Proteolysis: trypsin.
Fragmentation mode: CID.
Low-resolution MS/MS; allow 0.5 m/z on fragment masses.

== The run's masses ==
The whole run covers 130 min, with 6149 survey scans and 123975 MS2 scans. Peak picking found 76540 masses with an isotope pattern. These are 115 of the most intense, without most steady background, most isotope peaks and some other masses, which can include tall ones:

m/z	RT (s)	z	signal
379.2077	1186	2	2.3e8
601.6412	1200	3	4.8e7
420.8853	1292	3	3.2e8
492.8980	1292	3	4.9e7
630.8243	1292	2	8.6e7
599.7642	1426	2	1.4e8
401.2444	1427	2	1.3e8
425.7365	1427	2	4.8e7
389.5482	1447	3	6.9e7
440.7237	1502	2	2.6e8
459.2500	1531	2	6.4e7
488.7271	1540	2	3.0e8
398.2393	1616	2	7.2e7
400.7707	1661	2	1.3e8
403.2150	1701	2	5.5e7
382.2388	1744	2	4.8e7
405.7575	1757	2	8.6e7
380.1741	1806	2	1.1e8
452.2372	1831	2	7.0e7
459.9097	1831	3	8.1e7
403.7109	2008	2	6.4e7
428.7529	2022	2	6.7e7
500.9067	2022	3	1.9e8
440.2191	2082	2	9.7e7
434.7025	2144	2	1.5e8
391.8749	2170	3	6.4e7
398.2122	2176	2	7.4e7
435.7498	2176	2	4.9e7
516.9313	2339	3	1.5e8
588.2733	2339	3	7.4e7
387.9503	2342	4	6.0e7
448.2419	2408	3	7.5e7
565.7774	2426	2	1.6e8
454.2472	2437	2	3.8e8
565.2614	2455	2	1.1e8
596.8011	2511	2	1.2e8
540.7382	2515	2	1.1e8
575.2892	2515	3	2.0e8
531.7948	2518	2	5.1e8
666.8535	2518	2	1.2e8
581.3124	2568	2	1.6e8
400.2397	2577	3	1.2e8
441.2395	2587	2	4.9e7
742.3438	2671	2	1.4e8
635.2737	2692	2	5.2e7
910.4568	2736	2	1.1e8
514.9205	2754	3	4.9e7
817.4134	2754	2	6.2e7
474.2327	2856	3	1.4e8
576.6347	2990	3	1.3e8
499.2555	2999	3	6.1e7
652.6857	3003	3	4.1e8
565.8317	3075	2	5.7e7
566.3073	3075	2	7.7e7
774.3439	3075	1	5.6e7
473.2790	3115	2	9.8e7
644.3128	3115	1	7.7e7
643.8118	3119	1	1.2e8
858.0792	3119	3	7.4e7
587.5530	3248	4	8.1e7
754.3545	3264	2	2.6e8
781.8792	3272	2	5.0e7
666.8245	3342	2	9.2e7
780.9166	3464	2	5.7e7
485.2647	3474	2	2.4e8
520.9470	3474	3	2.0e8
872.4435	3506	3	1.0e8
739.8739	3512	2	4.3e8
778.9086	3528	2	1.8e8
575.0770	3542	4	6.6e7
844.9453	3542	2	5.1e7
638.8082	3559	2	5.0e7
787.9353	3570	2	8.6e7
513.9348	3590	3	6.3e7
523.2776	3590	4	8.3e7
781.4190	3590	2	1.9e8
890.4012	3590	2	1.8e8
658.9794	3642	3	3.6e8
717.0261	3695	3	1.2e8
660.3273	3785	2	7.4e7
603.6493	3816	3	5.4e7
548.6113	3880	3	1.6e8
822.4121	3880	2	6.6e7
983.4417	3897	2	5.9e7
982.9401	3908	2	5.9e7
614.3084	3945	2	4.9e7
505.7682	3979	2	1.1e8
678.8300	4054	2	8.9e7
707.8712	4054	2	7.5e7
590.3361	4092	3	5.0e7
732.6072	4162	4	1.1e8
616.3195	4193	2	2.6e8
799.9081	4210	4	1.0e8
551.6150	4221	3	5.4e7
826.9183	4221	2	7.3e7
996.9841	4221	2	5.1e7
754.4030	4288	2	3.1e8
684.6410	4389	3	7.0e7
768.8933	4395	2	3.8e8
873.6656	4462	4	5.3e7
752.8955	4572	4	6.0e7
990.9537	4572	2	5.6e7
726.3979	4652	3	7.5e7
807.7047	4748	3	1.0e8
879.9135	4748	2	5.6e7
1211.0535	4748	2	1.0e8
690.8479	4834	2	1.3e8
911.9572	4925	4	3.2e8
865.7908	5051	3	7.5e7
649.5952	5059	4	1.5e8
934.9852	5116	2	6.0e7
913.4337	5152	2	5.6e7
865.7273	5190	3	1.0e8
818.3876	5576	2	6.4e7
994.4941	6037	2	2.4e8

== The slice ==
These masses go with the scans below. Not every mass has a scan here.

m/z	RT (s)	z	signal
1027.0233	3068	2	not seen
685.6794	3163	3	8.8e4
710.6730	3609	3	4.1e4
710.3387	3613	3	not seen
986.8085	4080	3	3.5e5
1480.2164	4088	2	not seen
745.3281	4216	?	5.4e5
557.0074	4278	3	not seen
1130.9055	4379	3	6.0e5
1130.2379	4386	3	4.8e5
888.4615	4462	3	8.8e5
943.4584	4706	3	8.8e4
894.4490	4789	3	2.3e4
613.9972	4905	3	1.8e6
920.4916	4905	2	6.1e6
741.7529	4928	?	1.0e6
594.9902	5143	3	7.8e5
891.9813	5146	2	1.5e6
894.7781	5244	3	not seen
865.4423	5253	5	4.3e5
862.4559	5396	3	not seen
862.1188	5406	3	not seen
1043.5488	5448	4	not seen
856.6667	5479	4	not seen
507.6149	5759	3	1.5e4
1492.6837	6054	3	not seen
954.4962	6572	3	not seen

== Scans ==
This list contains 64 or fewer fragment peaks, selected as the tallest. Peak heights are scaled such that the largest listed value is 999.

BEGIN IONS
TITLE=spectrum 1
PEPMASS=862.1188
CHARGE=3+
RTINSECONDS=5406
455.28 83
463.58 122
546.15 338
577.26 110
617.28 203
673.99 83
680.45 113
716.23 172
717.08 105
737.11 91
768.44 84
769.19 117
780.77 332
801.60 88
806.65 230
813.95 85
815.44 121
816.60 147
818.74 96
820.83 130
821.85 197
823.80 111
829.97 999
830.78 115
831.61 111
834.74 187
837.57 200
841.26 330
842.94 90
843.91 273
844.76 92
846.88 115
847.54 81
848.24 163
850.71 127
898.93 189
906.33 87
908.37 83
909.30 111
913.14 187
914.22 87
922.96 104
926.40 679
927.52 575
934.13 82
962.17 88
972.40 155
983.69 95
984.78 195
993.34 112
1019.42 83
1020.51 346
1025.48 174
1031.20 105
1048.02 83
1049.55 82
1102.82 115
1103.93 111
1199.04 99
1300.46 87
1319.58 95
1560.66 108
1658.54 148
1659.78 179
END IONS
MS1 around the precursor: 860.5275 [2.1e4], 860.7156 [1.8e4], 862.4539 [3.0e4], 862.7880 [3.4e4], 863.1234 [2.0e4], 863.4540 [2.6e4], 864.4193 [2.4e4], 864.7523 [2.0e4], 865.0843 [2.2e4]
Matched peaks:
y6	617.28
y9 +PLV	926.40
y10 +V	1025.48
y11(2+) +Q	577.26
y17(2+)	898.93
y22(2+)	1199.04
b9	1031.20
b14(2+)	780.77
b15(2+) +V	829.97
y9-H2O	908.37
y15-H2O(2+)	768.44
b12-H2O	1300.46
b15-H2O(2+)	820.83
y5 or b5	546.15
y7 or b13(2+)	716.23
y19(2+) or b19(2+)	1020.51
Hits:
  TSIEDQDELSSLLQVPLVAGTVNR	90%

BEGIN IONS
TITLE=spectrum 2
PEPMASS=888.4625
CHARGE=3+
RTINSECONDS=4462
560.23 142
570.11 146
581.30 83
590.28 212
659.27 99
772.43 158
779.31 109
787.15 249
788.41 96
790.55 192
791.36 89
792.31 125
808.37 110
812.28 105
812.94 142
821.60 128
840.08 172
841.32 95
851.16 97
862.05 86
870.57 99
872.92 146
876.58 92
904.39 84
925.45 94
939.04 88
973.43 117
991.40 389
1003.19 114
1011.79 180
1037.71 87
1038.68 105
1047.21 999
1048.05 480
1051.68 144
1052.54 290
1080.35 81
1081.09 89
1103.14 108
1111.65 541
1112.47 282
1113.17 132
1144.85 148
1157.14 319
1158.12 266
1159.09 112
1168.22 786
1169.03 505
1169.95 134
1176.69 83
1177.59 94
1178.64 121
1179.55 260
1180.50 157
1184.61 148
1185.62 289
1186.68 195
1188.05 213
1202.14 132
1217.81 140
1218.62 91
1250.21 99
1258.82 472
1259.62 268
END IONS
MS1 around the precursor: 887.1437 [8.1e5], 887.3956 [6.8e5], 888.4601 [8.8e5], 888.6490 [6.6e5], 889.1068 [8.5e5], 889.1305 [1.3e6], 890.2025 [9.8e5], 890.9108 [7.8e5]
Matched peaks:
y5	560.23
y6 +V	659.27
y9 +SVQ	973.43
y19(2+)	1047.21
y20(2+) +E	1111.65
y21(2+) +I	1168.22
y22(2+) +V	1217.81
b21(2+)	1144.85
b22(2+) +D	1202.14
b23(2+) +L	1258.82
Hits:
  DLVIEPDVRPAFSSYSVQVGQDLK as its M+1 isotope	90%

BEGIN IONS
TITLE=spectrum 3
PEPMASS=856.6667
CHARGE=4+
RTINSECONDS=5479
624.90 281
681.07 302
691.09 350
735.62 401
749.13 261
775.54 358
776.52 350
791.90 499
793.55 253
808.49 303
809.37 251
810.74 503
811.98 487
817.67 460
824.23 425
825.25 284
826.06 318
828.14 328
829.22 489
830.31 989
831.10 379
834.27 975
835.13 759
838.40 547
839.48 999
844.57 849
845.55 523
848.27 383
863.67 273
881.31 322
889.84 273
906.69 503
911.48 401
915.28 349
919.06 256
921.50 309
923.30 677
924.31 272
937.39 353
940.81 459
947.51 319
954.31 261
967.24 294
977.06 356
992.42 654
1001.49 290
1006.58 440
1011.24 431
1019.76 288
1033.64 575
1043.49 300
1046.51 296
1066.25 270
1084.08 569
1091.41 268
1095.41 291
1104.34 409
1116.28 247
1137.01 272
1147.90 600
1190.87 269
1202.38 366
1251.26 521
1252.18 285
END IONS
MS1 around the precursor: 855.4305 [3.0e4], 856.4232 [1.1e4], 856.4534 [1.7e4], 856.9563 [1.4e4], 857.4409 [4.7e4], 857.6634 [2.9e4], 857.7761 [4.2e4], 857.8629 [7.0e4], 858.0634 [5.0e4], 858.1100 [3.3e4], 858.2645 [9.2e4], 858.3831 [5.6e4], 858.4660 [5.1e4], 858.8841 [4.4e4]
Matched peaks:
y7	838.40
y17(2+)	940.81
y19(2+) +SY	1066.25
y22(2+) +PC[+57.0215]I	1251.26
b9	923.30
b21(2+)	1137.01
b9 isotope	924.31
Hits:
  SHNTDAALLPC[+57.0215]ISYPAFALDDEALFSQTLDK	90%

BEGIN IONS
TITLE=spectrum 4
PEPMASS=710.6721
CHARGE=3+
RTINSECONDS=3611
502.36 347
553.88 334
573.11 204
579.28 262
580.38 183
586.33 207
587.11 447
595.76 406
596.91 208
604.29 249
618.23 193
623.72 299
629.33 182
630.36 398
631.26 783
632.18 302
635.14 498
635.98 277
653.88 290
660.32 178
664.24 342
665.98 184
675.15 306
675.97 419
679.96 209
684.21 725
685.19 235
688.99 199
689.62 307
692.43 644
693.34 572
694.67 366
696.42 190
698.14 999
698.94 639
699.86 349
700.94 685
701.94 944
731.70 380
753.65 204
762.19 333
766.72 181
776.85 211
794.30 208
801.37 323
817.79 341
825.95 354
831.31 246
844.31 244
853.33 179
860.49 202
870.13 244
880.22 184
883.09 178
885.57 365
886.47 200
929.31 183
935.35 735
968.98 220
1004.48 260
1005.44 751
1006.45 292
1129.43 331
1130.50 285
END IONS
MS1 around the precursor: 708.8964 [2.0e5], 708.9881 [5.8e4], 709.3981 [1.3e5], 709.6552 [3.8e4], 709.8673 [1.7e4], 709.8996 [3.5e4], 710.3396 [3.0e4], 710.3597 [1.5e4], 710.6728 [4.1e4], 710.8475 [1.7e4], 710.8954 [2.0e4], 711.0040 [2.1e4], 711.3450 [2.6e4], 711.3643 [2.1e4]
Matched peaks:
y4	502.36
y5 +E	631.26
y10(2+)	587.11
y13(2+) +DHP	762.19
y14(2+) +Q	825.95
y16(2+) +FA	935.35
b17-H2O(2+)	968.98
y7 or a7	831.31
y5 isotope	632.18
Hits:
  EMFAQDHPEVNSLEEVVR as its M+1 isotope	90%

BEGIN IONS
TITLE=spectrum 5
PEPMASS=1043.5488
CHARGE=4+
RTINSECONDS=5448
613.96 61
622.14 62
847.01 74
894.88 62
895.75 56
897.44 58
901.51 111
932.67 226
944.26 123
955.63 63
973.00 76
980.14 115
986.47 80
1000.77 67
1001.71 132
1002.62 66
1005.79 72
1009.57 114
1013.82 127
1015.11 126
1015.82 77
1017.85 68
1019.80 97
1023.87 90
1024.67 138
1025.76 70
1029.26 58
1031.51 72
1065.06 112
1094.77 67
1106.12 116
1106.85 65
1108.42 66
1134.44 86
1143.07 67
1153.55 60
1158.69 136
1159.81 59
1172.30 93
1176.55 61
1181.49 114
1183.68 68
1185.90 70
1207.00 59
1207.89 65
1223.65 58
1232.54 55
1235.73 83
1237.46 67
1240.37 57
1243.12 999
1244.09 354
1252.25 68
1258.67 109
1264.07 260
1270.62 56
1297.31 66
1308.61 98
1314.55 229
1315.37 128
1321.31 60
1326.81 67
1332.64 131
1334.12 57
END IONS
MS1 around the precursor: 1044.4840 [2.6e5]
Matched peaks:
y20(2+)	1106.12
y35(3+)	1264.07
b20(2+)	1029.26
b22(2+) +IP	1134.44
b13-H2O	1270.62
Hits:
  LPGISETAMIFAGVDVTKEPIPVLPTVHYNMGGIPTNYK as its M+1 isotope	30%
  LPGISETAMIFAGVDVTKEPIPVLPTVHYN[+0.9840]MGGIPTNYK	15%
  other	55%
Either deamidation, or the instrument picked a heavier isotope.

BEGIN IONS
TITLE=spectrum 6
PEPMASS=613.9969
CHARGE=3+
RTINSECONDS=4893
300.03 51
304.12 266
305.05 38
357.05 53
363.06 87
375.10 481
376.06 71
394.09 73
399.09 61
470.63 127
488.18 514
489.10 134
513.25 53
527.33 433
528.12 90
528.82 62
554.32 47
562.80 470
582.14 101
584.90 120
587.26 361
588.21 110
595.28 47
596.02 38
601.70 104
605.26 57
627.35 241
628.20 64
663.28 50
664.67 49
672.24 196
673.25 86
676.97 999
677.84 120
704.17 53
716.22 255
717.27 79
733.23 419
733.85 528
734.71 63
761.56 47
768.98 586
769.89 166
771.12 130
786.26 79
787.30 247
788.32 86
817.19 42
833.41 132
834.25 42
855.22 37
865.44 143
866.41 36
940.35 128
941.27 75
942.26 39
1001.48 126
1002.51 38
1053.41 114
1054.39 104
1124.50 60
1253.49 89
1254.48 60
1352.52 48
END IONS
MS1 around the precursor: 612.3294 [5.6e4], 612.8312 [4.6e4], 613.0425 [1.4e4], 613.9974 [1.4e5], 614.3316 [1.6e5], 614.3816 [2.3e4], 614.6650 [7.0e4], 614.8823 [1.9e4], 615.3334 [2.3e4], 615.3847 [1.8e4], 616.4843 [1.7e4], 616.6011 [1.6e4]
Matched peaks:
y2 +ER	304.12
y3 +A	375.10
y4 +I	488.18
y5 +V	587.26
y6 +E	716.22
y7 +A	787.30
y11(2+)	584.90
y12(2+) +C[+57.0215]	664.67
b2 +WL	300.03
b3 +V	399.09
b5 +LC[+57.0215]	672.24
b6 +N	786.26
b8 +PG	940.35
b9 +L	1053.41
b9(2+)	527.33
b10 +A	1124.50
b10(2+)	562.80
b11 +E	1253.49
b11(2+)	627.35
b12 +V	1352.52
b12(2+)	676.97
b13(2+) +I	733.85
b14(2+) +A	768.98
b15(2+) +E	833.41
y3-H2O	357.05
y3 isotope	376.06
y4 isotope	489.10
y5 isotope	588.21
b5 isotope	673.25
y6 isotope	717.27
y7 isotope	788.32
b8 isotope	941.27
b11 isotope	1254.48
Hits:
  WLVLC[+57.0215]NPGLAEVIAER	99%

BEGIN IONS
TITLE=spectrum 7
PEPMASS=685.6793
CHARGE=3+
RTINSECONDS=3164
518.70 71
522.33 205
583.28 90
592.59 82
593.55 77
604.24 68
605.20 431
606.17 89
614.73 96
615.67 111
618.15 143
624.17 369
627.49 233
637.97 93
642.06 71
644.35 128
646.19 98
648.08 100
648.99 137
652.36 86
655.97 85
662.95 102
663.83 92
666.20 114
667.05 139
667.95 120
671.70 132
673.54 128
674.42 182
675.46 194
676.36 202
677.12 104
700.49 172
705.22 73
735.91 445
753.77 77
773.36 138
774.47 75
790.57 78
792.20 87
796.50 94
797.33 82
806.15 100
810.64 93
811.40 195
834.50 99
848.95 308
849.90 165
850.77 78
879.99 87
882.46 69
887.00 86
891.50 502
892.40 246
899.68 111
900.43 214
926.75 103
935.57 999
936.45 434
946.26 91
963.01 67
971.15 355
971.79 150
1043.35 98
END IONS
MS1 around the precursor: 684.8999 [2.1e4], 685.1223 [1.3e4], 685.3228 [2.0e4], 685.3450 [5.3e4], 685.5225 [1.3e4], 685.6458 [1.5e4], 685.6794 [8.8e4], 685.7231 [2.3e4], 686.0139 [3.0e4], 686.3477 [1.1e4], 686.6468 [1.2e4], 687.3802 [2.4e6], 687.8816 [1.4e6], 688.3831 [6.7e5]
Matched peaks:
y9	1043.35
y13(2+)	700.49
y14(2+) +A	735.91
y18(2+)	935.57
y18(3+)	624.17
y19(2+) +A	971.15
b10	882.46
b14(2+)	655.97
Hits:
  IAATNLAGIGQ[+0.9840]PSDPSEHFK as its M+1 isotope	85%
  other	15%

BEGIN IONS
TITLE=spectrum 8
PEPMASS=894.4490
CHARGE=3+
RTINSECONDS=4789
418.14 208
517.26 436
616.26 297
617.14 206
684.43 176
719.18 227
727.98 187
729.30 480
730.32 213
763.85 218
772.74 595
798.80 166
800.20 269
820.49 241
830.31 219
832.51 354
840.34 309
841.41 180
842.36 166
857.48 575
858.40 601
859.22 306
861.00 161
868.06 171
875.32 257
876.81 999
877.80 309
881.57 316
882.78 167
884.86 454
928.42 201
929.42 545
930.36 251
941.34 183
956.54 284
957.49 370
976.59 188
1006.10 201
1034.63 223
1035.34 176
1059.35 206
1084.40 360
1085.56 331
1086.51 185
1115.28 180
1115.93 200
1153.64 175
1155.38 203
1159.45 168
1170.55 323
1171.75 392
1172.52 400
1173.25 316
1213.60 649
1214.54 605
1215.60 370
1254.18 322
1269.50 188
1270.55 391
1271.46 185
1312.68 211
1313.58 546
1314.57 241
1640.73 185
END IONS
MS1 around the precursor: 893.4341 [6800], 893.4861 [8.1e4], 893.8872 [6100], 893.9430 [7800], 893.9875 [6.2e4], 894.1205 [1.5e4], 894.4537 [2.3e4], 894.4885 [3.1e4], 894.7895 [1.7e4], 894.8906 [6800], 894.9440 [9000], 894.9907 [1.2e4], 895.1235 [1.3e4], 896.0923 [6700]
Matched peaks:
y5	729.30
y6 +A	800.20
y7 +Q	928.42
y9 +NI	1155.38
y20(2+)	1170.55
b11	1270.55
b13(2+) +IA	727.98
b14(2+) +A	763.85
b15(2+) +N	820.49
b16(2+) +I	876.81
b18(2+) +QA	976.59
b20(2+) +DY	1115.93
b21(2+) +L	1172.52
b16-H2O(2+)	868.06
b8 or b17(2+)	941.34
y5 isotope	730.32
b11 isotope	1271.46
Hits:
  LLNNGDKWEAEIAANIQADYLYR as its M+1 isotope	65%
  LLNNGDKWEAEIAANIQ[+0.9840]ADYLYR	10%
  other	25%
Either deamidation, or the instrument picked a heavier isotope.

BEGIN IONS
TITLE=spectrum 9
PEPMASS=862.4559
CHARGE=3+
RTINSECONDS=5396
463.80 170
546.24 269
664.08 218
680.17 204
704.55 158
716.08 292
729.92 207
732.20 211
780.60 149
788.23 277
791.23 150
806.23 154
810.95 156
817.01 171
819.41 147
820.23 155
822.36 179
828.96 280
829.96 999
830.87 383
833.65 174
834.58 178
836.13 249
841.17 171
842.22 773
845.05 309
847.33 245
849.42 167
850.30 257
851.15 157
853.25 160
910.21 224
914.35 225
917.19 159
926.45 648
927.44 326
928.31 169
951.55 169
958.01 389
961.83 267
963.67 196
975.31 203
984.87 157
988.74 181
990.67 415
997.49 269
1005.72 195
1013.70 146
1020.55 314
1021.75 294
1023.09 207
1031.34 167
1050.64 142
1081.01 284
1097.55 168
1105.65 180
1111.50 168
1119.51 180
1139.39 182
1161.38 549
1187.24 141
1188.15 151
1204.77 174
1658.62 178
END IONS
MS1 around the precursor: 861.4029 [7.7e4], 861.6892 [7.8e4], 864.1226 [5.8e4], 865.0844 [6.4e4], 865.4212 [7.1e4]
Matched peaks:
y9	926.45
y9(2+)	463.80
b9	1031.34
b14(2+)	780.60
b15 +V	1658.62
b15(2+)	829.96
y5 or b5	546.24
y9 isotope	927.44
Hits:
  TSIEDQDELSSLLQVPLVAGTVNR as its M+1 isotope	25%
  other	75%

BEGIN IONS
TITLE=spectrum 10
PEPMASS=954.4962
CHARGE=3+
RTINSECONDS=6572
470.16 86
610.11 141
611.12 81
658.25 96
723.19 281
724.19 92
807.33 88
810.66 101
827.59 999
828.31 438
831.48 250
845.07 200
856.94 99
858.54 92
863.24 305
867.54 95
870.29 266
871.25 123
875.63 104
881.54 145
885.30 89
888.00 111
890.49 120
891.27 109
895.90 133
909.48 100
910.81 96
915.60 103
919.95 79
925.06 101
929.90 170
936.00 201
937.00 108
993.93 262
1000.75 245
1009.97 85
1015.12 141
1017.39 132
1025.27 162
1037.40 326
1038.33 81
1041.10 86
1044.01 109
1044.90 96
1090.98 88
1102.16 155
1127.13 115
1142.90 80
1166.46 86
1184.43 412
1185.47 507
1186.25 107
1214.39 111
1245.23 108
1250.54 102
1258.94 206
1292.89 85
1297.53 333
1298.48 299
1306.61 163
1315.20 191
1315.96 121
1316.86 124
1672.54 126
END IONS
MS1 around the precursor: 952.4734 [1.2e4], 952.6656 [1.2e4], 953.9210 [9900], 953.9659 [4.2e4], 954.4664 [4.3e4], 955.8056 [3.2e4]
Matched peaks:
y6	658.25
y19(2+)	1037.40
b15(2+)	867.54
b16(2+) +G	895.90
b20(2+)	1102.16
b21(2+) +E	1166.46
b24(2+) +LAI	1315.20
b15-H2O(2+) or a8	858.54
b23(2+) or y12	1258.94
Hits:
  LQGTHYSVQSDIWSMGLSLVELAIGR as its M+1 isotope	45%
  other	55%

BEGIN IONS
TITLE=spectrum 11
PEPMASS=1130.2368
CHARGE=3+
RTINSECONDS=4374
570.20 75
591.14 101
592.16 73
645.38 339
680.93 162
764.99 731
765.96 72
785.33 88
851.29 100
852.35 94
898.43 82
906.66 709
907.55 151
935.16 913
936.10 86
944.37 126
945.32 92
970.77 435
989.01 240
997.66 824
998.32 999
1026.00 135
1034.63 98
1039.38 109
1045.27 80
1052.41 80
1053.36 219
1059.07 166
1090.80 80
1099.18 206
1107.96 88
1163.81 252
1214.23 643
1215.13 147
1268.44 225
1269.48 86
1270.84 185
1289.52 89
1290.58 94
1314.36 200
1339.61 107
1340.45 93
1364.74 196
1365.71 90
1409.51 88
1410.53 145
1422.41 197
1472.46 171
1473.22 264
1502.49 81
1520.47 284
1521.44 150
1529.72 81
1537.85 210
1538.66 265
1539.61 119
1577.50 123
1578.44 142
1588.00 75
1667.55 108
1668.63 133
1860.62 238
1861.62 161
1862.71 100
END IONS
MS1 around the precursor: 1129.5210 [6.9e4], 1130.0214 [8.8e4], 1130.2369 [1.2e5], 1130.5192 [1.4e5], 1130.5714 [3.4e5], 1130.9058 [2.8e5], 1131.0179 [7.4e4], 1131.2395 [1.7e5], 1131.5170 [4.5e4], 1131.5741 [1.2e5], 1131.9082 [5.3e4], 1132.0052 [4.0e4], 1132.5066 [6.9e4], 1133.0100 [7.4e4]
Matched peaks:
y5	570.20
y7 +SK	785.33
y8 +I	898.43
y11 +PFF	1289.52
y11(2+)	645.38
y12(2+) +A	680.93
y14(2+) +PA	764.99
y17(2+) +PGE	906.66
y18(2+) +G	935.16
y19(2+) +A	970.77
y20(2+) +Q	1034.63
y23(2+) +TEE	1214.23
y24(2+) +I	1270.84
y25(2+) +S	1314.36
y26(2+) +T	1364.74
y27(2+) +D	1422.41
y28(2+) +T	1473.22
y29(2+) +M	1538.66
y30(2+) +V	1588.00
y30(3+)	1059.07
b15	1577.50
b27(2+)	1410.53
b9-H2O	944.37
b22(2+) or y21(2+)	1099.18
y22(2+) or b23-H2O(2+)	1163.81
b9-H2O isotope	945.32
b15 isotope	1578.44
Hits:
  DVVMTDTSITEEQAGPGEPAAPFFISKPVVQK	99%

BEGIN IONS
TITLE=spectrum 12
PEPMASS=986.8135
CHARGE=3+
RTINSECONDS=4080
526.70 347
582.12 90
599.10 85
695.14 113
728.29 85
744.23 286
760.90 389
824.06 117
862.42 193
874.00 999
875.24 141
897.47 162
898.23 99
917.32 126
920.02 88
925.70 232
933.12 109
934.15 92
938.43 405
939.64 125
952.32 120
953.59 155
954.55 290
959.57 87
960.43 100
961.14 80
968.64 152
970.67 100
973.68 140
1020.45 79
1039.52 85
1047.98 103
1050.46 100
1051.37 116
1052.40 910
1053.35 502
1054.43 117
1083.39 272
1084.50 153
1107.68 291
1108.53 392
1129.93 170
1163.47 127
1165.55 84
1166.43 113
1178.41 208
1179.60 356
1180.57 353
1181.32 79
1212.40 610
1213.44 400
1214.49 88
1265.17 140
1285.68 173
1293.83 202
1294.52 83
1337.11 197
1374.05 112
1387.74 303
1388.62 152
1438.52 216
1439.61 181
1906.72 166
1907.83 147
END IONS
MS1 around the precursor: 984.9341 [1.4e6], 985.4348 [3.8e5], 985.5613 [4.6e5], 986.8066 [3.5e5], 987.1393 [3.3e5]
Matched peaks:
y5	599.10
y6 +E	728.29
y9 +PVQ	1052.40
y9(2+)	526.70
y10 +I	1165.55
y11 +E	1294.52
y13(2+) +PE	760.90
y15(2+) +PE	874.00
y16(2+) +E	938.43
y19(2+) +PEL	1108.53
y22(2+) +PEE	1285.68
b6	744.23
b9 +PEL	1083.39
b10 +E	1212.40
b12 +PE	1438.52
b15(2+) +PEE	897.47
b16 +I	1906.72
b22(2+)	1293.83
y5-NH3	582.12
y18-H2O(2+)	1050.46
y20-H2O(2+)	1163.47
b8-H2O	952.32
y9 isotope	1053.35
b9 isotope	1084.50
b10 isotope	1213.44
b12 isotope	1439.61
b16 isotope	1907.83
Hits:
  FIQPEEPELEPEPEEIPVQEPEPEK	90%

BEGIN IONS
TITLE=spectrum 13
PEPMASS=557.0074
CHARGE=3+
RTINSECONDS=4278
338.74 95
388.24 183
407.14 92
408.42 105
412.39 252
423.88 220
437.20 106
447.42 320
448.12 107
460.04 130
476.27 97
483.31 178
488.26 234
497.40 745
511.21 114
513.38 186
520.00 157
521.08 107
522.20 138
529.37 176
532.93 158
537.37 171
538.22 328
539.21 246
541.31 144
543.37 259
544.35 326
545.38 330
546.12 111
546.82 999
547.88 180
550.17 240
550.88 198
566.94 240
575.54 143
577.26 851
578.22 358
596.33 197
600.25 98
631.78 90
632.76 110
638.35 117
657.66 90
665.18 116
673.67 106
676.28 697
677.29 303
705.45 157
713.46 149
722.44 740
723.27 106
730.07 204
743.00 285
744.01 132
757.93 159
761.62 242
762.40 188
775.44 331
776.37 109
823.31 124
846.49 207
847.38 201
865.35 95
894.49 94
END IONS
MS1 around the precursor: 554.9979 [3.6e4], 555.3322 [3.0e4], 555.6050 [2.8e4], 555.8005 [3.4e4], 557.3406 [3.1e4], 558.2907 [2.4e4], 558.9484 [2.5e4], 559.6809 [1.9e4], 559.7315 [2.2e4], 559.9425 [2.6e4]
Matched peaks:
y3 +FLK	407.14
y5 +GI	577.26
y6 +V	676.28
y7 +V	775.44
y8 +A	846.49
y8(2+)	423.88
y14(2+)	743.00
b5	538.22
b8 +DGI	823.31
b8(2+)	412.39
b9 +A	894.49
b9(2+)	447.42
b10(2+) +V	497.40
b11(2+) +V	546.82
b12(2+) +G	575.54
b13(2+) +I	631.78
b14(2+) +F	705.45
y5 isotope	578.22
y6 isotope	677.29
y7 isotope	776.37
Hits:
  ALKQPDGIAVVGIFLK	99%

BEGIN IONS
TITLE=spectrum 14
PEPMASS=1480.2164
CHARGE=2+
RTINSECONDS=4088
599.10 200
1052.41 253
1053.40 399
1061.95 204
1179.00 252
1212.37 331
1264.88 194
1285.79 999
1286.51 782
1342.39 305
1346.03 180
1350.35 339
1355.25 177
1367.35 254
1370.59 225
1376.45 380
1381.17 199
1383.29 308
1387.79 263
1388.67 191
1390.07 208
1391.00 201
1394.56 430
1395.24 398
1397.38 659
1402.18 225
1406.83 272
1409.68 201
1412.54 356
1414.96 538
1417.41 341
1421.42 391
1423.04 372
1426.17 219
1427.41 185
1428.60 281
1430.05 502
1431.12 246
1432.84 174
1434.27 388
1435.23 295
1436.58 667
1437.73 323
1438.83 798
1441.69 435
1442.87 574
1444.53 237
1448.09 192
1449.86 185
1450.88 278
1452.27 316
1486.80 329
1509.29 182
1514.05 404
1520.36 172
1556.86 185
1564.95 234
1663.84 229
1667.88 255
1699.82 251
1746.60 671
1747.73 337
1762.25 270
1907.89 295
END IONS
Matched peaks:
y14	1438.83
b12	1406.83
b14 or y16	1667.88
Hits:
  YEFRVIARNAADNFSEPSESSGAITAR as its M+1 isotope	20%
  FIQPEEPELEPEPEEIPVQEPEPEK as its M+1 isotope	10%
  other	70%
More than one sequence is compatible with the scan.

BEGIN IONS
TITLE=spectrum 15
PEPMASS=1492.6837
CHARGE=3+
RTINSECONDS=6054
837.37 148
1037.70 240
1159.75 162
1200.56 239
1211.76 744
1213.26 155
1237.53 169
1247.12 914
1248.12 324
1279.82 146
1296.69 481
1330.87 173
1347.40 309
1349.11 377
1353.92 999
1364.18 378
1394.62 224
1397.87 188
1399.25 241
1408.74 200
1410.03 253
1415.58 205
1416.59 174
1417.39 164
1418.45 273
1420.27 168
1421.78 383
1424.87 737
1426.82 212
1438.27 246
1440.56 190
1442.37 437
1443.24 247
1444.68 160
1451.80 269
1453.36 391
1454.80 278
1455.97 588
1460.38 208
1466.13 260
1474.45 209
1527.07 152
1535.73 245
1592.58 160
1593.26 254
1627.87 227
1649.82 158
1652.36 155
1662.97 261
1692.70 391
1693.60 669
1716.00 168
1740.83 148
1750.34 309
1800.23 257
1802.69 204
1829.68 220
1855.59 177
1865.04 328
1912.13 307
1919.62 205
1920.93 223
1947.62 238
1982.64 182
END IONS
Matched peaks:
y14(2+)	837.37
y18(2+)	1037.70
y21(2+) +SFN	1211.76
y22(2+) +A	1247.12
y23(2+) +V	1296.69
y24(2+) +N[+0.9840]	1353.92
y28(2+)	1592.58
y29(2+) +D	1649.82
y30(2+) +S	1693.60
y32(2+) +TL	1800.23
y33(2+) +E	1865.04
b13	1408.74
Hits:
  TSVSEMLETLSDDDFVN[+0.9840]VASFNSNAQDVSC[+57.0215]FQHLVQAN[+0.9840]VR	20%
  TSVSEMLETLSDDDFVN[+0.9840]VASFNSNAQDVSC[+57.0215]FQHLVQ[+0.9840]ANVR	20%
  TSVSEMLETLSDDDFVN[+0.9840]VASFNSNAQDVSC[+57.0215]FQ[+0.9840]HLVQANVR	15%
  TSVSEMLETLSDDDFVN[+0.9840]VASFNSN[+0.9840]AQDVSC[+57.0215]FQHLVQANVR	5%
  other	40%
Same sequence; the site is what is uncertain.

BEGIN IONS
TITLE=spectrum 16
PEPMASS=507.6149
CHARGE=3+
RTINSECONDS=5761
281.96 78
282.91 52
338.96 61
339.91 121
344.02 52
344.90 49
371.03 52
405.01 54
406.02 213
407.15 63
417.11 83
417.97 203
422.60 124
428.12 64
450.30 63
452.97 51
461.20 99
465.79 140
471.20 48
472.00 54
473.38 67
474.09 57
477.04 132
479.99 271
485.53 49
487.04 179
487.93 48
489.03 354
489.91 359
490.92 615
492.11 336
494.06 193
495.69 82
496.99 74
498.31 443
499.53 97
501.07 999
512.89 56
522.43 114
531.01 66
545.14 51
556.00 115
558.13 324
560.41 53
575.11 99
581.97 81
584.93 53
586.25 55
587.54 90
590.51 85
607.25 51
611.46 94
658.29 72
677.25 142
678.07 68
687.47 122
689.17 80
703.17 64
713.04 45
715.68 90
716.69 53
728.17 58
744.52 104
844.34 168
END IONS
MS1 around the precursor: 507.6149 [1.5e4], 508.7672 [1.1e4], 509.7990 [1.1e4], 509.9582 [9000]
Matched peaks:
y3 +VC[+57.0215]K	406.02
y4 +A	477.04
y5 +L	590.51
y6 +S	677.25
y8(2+) +GV	417.11
y13(2+)	658.29
b5	461.20
b8 +ILG	744.52
b9(2+) +V	422.60
b10(2+) +S	465.79
b11(2+) +L	522.43
b12(2+) +A	558.13
b14(2+) or b7	687.47
prec-H2O(3+)	501.07
y3 isotope	407.15
y6 isotope	678.07
Hits:
  FGANAILGVSLAVC[+57.0215]K as its M+1 isotope	90%

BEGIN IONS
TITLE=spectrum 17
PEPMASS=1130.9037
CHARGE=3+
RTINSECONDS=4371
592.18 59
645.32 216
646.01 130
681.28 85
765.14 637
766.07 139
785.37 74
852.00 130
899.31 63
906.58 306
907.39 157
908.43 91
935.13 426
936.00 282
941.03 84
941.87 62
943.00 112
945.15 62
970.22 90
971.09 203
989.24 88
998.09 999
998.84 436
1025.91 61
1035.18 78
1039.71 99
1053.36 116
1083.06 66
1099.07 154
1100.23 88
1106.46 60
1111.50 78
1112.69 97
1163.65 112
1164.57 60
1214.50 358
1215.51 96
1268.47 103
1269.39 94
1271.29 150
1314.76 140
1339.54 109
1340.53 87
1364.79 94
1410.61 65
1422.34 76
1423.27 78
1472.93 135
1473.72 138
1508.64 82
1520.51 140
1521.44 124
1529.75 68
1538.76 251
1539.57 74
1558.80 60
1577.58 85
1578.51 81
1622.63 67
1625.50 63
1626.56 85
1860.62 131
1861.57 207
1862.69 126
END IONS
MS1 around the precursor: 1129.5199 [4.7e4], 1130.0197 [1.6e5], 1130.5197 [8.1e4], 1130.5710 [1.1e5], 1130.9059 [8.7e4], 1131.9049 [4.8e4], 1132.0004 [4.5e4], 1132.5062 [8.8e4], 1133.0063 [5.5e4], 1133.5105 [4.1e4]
Matched peaks:
y8	899.31
y11(2+) +PFF	646.01
y17(2+)	906.58
y18(2+) +G	935.13
y19(2+) +A	971.09
y20(2+) +Q	1035.18
y23(2+) +TEE	1214.50
y24(2+) +I	1271.29
y25(2+) +S	1314.76
y28(2+) +TDT	1473.72
y29(2+) +M	1538.76
b14	1520.51
b15 +G	1577.58
b18 +PGE	1860.62
b22(2+)	1099.07
b27(2+)	1410.61
b29(2+) +PV	1508.64
b31(2+) +VQ[+0.9840]	1622.63
b23-H2O(2+)	1163.65
y6-H2O or y12(2+)	681.28
b14 isotope	1521.44
b15 isotope	1578.51
Hits:
  DVVMTDTSITEEQAGPGEPAAPFFISKPVVQ[+0.9840]K as its M+1 isotope	45%
  DVVMTDTSITEEQ[+0.9840]AGPGEPAAPFFISKPVVQK as its M+1 isotope	45%

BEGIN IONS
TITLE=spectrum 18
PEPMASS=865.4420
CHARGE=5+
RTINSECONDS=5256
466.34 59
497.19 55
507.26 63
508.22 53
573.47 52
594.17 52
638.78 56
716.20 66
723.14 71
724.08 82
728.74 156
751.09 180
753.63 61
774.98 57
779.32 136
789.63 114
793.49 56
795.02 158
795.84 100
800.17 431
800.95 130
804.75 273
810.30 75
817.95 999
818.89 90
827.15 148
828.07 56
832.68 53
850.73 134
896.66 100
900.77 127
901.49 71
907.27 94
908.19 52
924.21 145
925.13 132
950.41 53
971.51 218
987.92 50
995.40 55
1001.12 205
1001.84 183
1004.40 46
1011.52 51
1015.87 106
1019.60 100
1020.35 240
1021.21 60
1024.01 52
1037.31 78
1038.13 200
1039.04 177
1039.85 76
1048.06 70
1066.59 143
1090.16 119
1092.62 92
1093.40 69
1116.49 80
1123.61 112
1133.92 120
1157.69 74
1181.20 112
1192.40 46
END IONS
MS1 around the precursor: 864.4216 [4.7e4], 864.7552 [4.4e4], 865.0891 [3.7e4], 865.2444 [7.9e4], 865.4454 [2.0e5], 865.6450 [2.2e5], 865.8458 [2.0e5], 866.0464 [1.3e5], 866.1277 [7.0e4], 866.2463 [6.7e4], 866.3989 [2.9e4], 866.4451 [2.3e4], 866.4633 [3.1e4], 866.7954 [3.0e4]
Matched peaks:
y4	507.26
y5 +S	594.17
y7 +SE	810.30
b9(2+)	466.34
b15(2+)	827.15
b28(3+)	1001.12
b32(3+)	1133.92
b15-H2O(2+)	817.95
Hits:
  RAALPSHVVTMLDNFPTNLHPMSQLSAAITALNSESNFAR as its M+1 isotope	60%
  RAALPSHVVTMLDNFPTNLHPMSQLSAAITALN[+0.9840]SESNFAR	10%
  RAALPSHVVTMLDNFPTNLHPMSQ[+0.9840]LSAAITALNSESNFAR	5%
  RAALPSHVVTMLDNFPTN[+0.9840]LHPMSQLSAAITALNSESNFAR	5%
  other	20%

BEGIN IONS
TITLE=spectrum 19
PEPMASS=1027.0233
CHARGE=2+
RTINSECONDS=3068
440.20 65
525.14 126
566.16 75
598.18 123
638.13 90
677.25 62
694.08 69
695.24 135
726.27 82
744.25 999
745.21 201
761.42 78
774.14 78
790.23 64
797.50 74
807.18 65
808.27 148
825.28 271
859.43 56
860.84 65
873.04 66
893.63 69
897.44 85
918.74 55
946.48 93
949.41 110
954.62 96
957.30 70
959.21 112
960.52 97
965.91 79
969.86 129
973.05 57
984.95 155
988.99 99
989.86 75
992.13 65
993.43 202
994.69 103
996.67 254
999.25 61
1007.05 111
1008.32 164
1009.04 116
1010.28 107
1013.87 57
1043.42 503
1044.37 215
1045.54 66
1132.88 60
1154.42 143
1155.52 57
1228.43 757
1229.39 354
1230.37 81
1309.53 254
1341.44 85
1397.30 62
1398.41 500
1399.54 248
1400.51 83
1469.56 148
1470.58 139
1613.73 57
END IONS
Matched peaks:
y6	744.25
y7 +D	859.43
y8 +S	946.48
y9 +P	1043.42
y11 +GQ	1228.43
y12 +I	1341.44
y13 +G	1398.41
y14 +A	1469.56
b9	825.28
b14	1309.53
y10-NH3	1154.42
b6-H2O	566.16
b7-NH3	638.13
b8-NH3	695.24
b9-NH3	808.27
b11-NH3	993.43
a9	797.50
y6-H2O or y14-H2O(2+)	726.27
y6 isotope	745.21
y9 isotope	1044.37
y10-NH3 isotope	1155.52
y11 isotope	1229.39
y13 isotope	1399.54
y14 isotope	1470.58
Hits:
  IAATNLAGIGQPSDPSEHFK	90%

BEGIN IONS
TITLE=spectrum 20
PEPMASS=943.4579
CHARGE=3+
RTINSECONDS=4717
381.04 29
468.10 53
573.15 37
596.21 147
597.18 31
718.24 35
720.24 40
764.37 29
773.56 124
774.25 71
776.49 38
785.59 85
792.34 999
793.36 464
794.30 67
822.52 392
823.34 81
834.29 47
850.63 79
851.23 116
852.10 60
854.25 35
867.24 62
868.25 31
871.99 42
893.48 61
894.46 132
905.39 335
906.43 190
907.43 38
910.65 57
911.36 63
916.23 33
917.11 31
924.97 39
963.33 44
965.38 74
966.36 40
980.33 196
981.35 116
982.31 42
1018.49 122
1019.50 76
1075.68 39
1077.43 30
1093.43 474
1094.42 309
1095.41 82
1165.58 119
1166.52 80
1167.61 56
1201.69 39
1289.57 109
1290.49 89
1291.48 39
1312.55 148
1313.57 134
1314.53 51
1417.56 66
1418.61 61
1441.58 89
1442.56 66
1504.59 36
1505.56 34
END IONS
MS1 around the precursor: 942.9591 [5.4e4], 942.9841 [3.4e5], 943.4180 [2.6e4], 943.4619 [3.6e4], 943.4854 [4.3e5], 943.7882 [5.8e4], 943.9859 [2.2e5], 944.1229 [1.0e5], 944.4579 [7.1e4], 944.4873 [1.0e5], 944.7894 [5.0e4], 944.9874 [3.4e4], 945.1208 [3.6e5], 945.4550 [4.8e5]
Matched peaks: no ion series assigned
Hits: none found

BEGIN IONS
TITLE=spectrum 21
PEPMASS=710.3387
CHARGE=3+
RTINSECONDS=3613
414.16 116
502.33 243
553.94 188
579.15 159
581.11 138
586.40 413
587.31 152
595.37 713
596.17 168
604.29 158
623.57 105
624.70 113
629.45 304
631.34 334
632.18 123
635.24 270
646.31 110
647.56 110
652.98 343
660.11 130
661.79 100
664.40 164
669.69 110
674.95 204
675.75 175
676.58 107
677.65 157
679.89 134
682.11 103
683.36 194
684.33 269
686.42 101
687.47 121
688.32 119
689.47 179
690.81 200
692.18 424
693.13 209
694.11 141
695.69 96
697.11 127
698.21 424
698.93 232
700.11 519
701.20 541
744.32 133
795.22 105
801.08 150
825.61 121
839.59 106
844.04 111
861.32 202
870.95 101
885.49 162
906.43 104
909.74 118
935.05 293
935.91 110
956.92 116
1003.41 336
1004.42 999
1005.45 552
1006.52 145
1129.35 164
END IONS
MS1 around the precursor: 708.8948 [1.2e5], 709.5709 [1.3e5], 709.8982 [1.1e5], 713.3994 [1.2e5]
Matched peaks:
y4	502.33
y5 +E	631.34
y6 +L	744.32
y16(2+)	935.05
y5 isotope	632.18
Hits:
  EMFAQDHPEVNSLEEVVR	45%
  other	55%

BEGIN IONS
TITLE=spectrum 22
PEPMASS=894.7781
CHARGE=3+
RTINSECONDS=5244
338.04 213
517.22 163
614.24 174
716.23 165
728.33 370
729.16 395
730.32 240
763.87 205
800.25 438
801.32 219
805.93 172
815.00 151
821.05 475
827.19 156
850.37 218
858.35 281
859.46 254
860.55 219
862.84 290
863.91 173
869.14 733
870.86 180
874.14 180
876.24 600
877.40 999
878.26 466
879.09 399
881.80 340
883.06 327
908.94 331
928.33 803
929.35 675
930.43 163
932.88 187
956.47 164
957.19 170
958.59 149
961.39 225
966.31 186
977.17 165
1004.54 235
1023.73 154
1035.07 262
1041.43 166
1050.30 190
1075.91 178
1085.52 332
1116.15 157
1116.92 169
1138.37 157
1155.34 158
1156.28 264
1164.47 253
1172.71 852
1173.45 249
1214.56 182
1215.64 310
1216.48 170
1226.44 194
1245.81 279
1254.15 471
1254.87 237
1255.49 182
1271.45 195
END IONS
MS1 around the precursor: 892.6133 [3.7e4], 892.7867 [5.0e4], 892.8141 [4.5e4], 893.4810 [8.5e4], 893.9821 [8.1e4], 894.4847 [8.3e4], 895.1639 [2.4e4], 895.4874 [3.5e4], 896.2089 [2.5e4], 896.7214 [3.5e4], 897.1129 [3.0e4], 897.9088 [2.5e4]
Matched peaks:
y2 +YR	338.04
y4 +YL	614.24
y5 +D	729.16
y6 +A	800.25
y7 +Q	928.33
y8 +I	1041.43
y9 +N	1155.34
y10 +A	1226.44
y14(2+)	805.93
y15(2+) +E	870.86
y18(2+) +DKW	1085.52
b11	1271.45
b13(2+) +IA	728.33
b14(2+) +A	763.87
b15(2+) +N	821.05
b16(2+) +I	877.40
b18(2+) +QA	977.17
b20(2+) +DY	1116.15
b21(2+) +L	1172.71
b22(2+) +Y	1254.15
y9-NH3	1138.37
y5 isotope	730.32
y6 isotope	801.32
Hits:
  LLN[+0.9840]NGDKWEAEIAANIQADYLYR as its M+1 isotope	90%

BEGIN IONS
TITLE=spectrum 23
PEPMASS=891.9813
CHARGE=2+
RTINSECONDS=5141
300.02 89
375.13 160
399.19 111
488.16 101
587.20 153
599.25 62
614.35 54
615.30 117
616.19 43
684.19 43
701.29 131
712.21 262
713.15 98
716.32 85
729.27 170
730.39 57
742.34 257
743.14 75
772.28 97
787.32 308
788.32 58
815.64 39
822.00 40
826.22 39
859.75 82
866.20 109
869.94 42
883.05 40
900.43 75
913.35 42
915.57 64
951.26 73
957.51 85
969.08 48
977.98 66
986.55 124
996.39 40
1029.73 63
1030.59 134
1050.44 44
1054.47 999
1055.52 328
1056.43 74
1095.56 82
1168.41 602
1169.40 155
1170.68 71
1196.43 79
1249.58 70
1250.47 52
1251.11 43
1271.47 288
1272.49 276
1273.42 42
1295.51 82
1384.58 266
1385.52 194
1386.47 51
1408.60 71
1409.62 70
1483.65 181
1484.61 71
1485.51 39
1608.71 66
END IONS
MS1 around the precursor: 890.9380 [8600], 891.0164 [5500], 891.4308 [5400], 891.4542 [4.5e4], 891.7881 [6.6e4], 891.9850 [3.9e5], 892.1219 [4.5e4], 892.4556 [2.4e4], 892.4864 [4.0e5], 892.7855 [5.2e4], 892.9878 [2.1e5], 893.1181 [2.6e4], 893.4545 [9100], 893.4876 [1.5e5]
Relative to scan 6, the neutral mass is about 57.02 Da lighter. Recurring here: that scan's b2, b3, y3, y4, y5, y6 and y7. Shifted by that mass: scan 6's b5 to 615.30, b6 to 729.27, b9 to 996.39, b11 to 1196.43, b12 to 1295.51.
Matched peaks:
y3 +AER	375.13
y4 +I	488.16
y5 +V	587.20
y6 +E	716.32
y7 +A	787.32
y8 +L	900.43
y9 +G	957.51
y10 +P	1054.47
y11 +N	1168.41
y12 +C	1271.47
y13 +L	1384.58
y14 +V	1483.65
y14(2+)	742.34
b2 +WL	300.02
b3 +V	399.19
b5 +LC	615.30
b6 +N	729.27
b7 +P	826.22
b9 +GL	996.39
b11 +AE	1196.43
b12 +V	1295.51
b13 +I	1408.60
b15 +AE	1608.71
b6-NH3	712.21
b10-NH3	1050.44
a6	701.29
prec-H2O(2+)	883.05
b5 isotope	616.19
b6-NH3 isotope	713.15
b6 isotope	730.39
y7 isotope	788.32
y10 isotope	1055.52
y11 isotope	1169.40
y12 isotope	1272.49
y13 isotope	1385.52
b13 isotope	1409.62
y14 isotope	1484.61
Hits:
  WLVLCNPGLAEVIAER	99%

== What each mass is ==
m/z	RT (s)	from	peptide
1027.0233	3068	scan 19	IAATNLAGIGQPSDPSEHFK
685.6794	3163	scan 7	IAATNLAGIGQ[+0.9840]PSDPSEHFK as its M+1 isotope
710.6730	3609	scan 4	EMFAQDHPEVNSLEEVVR as its M+1 isotope
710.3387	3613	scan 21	EMFAQDHPEVNSLEEVVR (only a guess)
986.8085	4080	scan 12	FIQPEEPELEPEPEEIPVQEPEPEK
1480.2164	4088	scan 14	YEFRVIARNAADNFSEPSESSGAITAR as its M+1 isotope (only a guess)
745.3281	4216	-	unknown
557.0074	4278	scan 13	ALKQPDGIAVVGIFLK
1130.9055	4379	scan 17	DVVMTDTSITEEQAGPGEPAAPFFISKPVVQ[+0.9840]K as its M+1 isotope (uncertain)
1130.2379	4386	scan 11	DVVMTDTSITEEQAGPGEPAAPFFISKPVVQK
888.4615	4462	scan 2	DLVIEPDVRPAFSSYSVQVGQDLK as its M+1 isotope
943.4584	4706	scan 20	unknown
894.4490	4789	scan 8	LLNNGDKWEAEIAANIQADYLYR as its M+1 isotope (uncertain)
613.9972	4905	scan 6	WLVLC[+57.0215]NPGLAEVIAER
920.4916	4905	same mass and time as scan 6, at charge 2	WLVLC[+57.0215]NPGLAEVIAER
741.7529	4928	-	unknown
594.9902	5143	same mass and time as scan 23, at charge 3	WLVLCNPGLAEVIAER
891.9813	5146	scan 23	WLVLCNPGLAEVIAER
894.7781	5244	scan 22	LLN[+0.9840]NGDKWEAEIAANIQADYLYR as its M+1 isotope
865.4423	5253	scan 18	RAALPSHVVTMLDNFPTNLHPMSQLSAAITALNSESNFAR as its M+1 isotope (uncertain)
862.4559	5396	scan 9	TSIEDQDELSSLLQVPLVAGTVNR as its M+1 isotope (only a guess)
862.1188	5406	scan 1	TSIEDQDELSSLLQVPLVAGTVNR
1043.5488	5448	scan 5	LPGISETAMIFAGVDVTKEPIPVLPTVHYNMGGIPTNYK as its M+1 isotope (only a guess)
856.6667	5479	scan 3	SHNTDAALLPC[+57.0215]ISYPAFALDDEALFSQTLDK
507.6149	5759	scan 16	FGANAILGVSLAVC[+57.0215]K as its M+1 isotope
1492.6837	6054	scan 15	TSVSEMLETLSDDDFVN[+0.9840]VASFNSNAQDVSC[+57.0215]FQHLVQAN[+0.9840]VR (only a guess)
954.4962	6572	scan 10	LQGTHYSVQSDIWSMGLSLVELAIGR as its M+1 isotope (only a guess)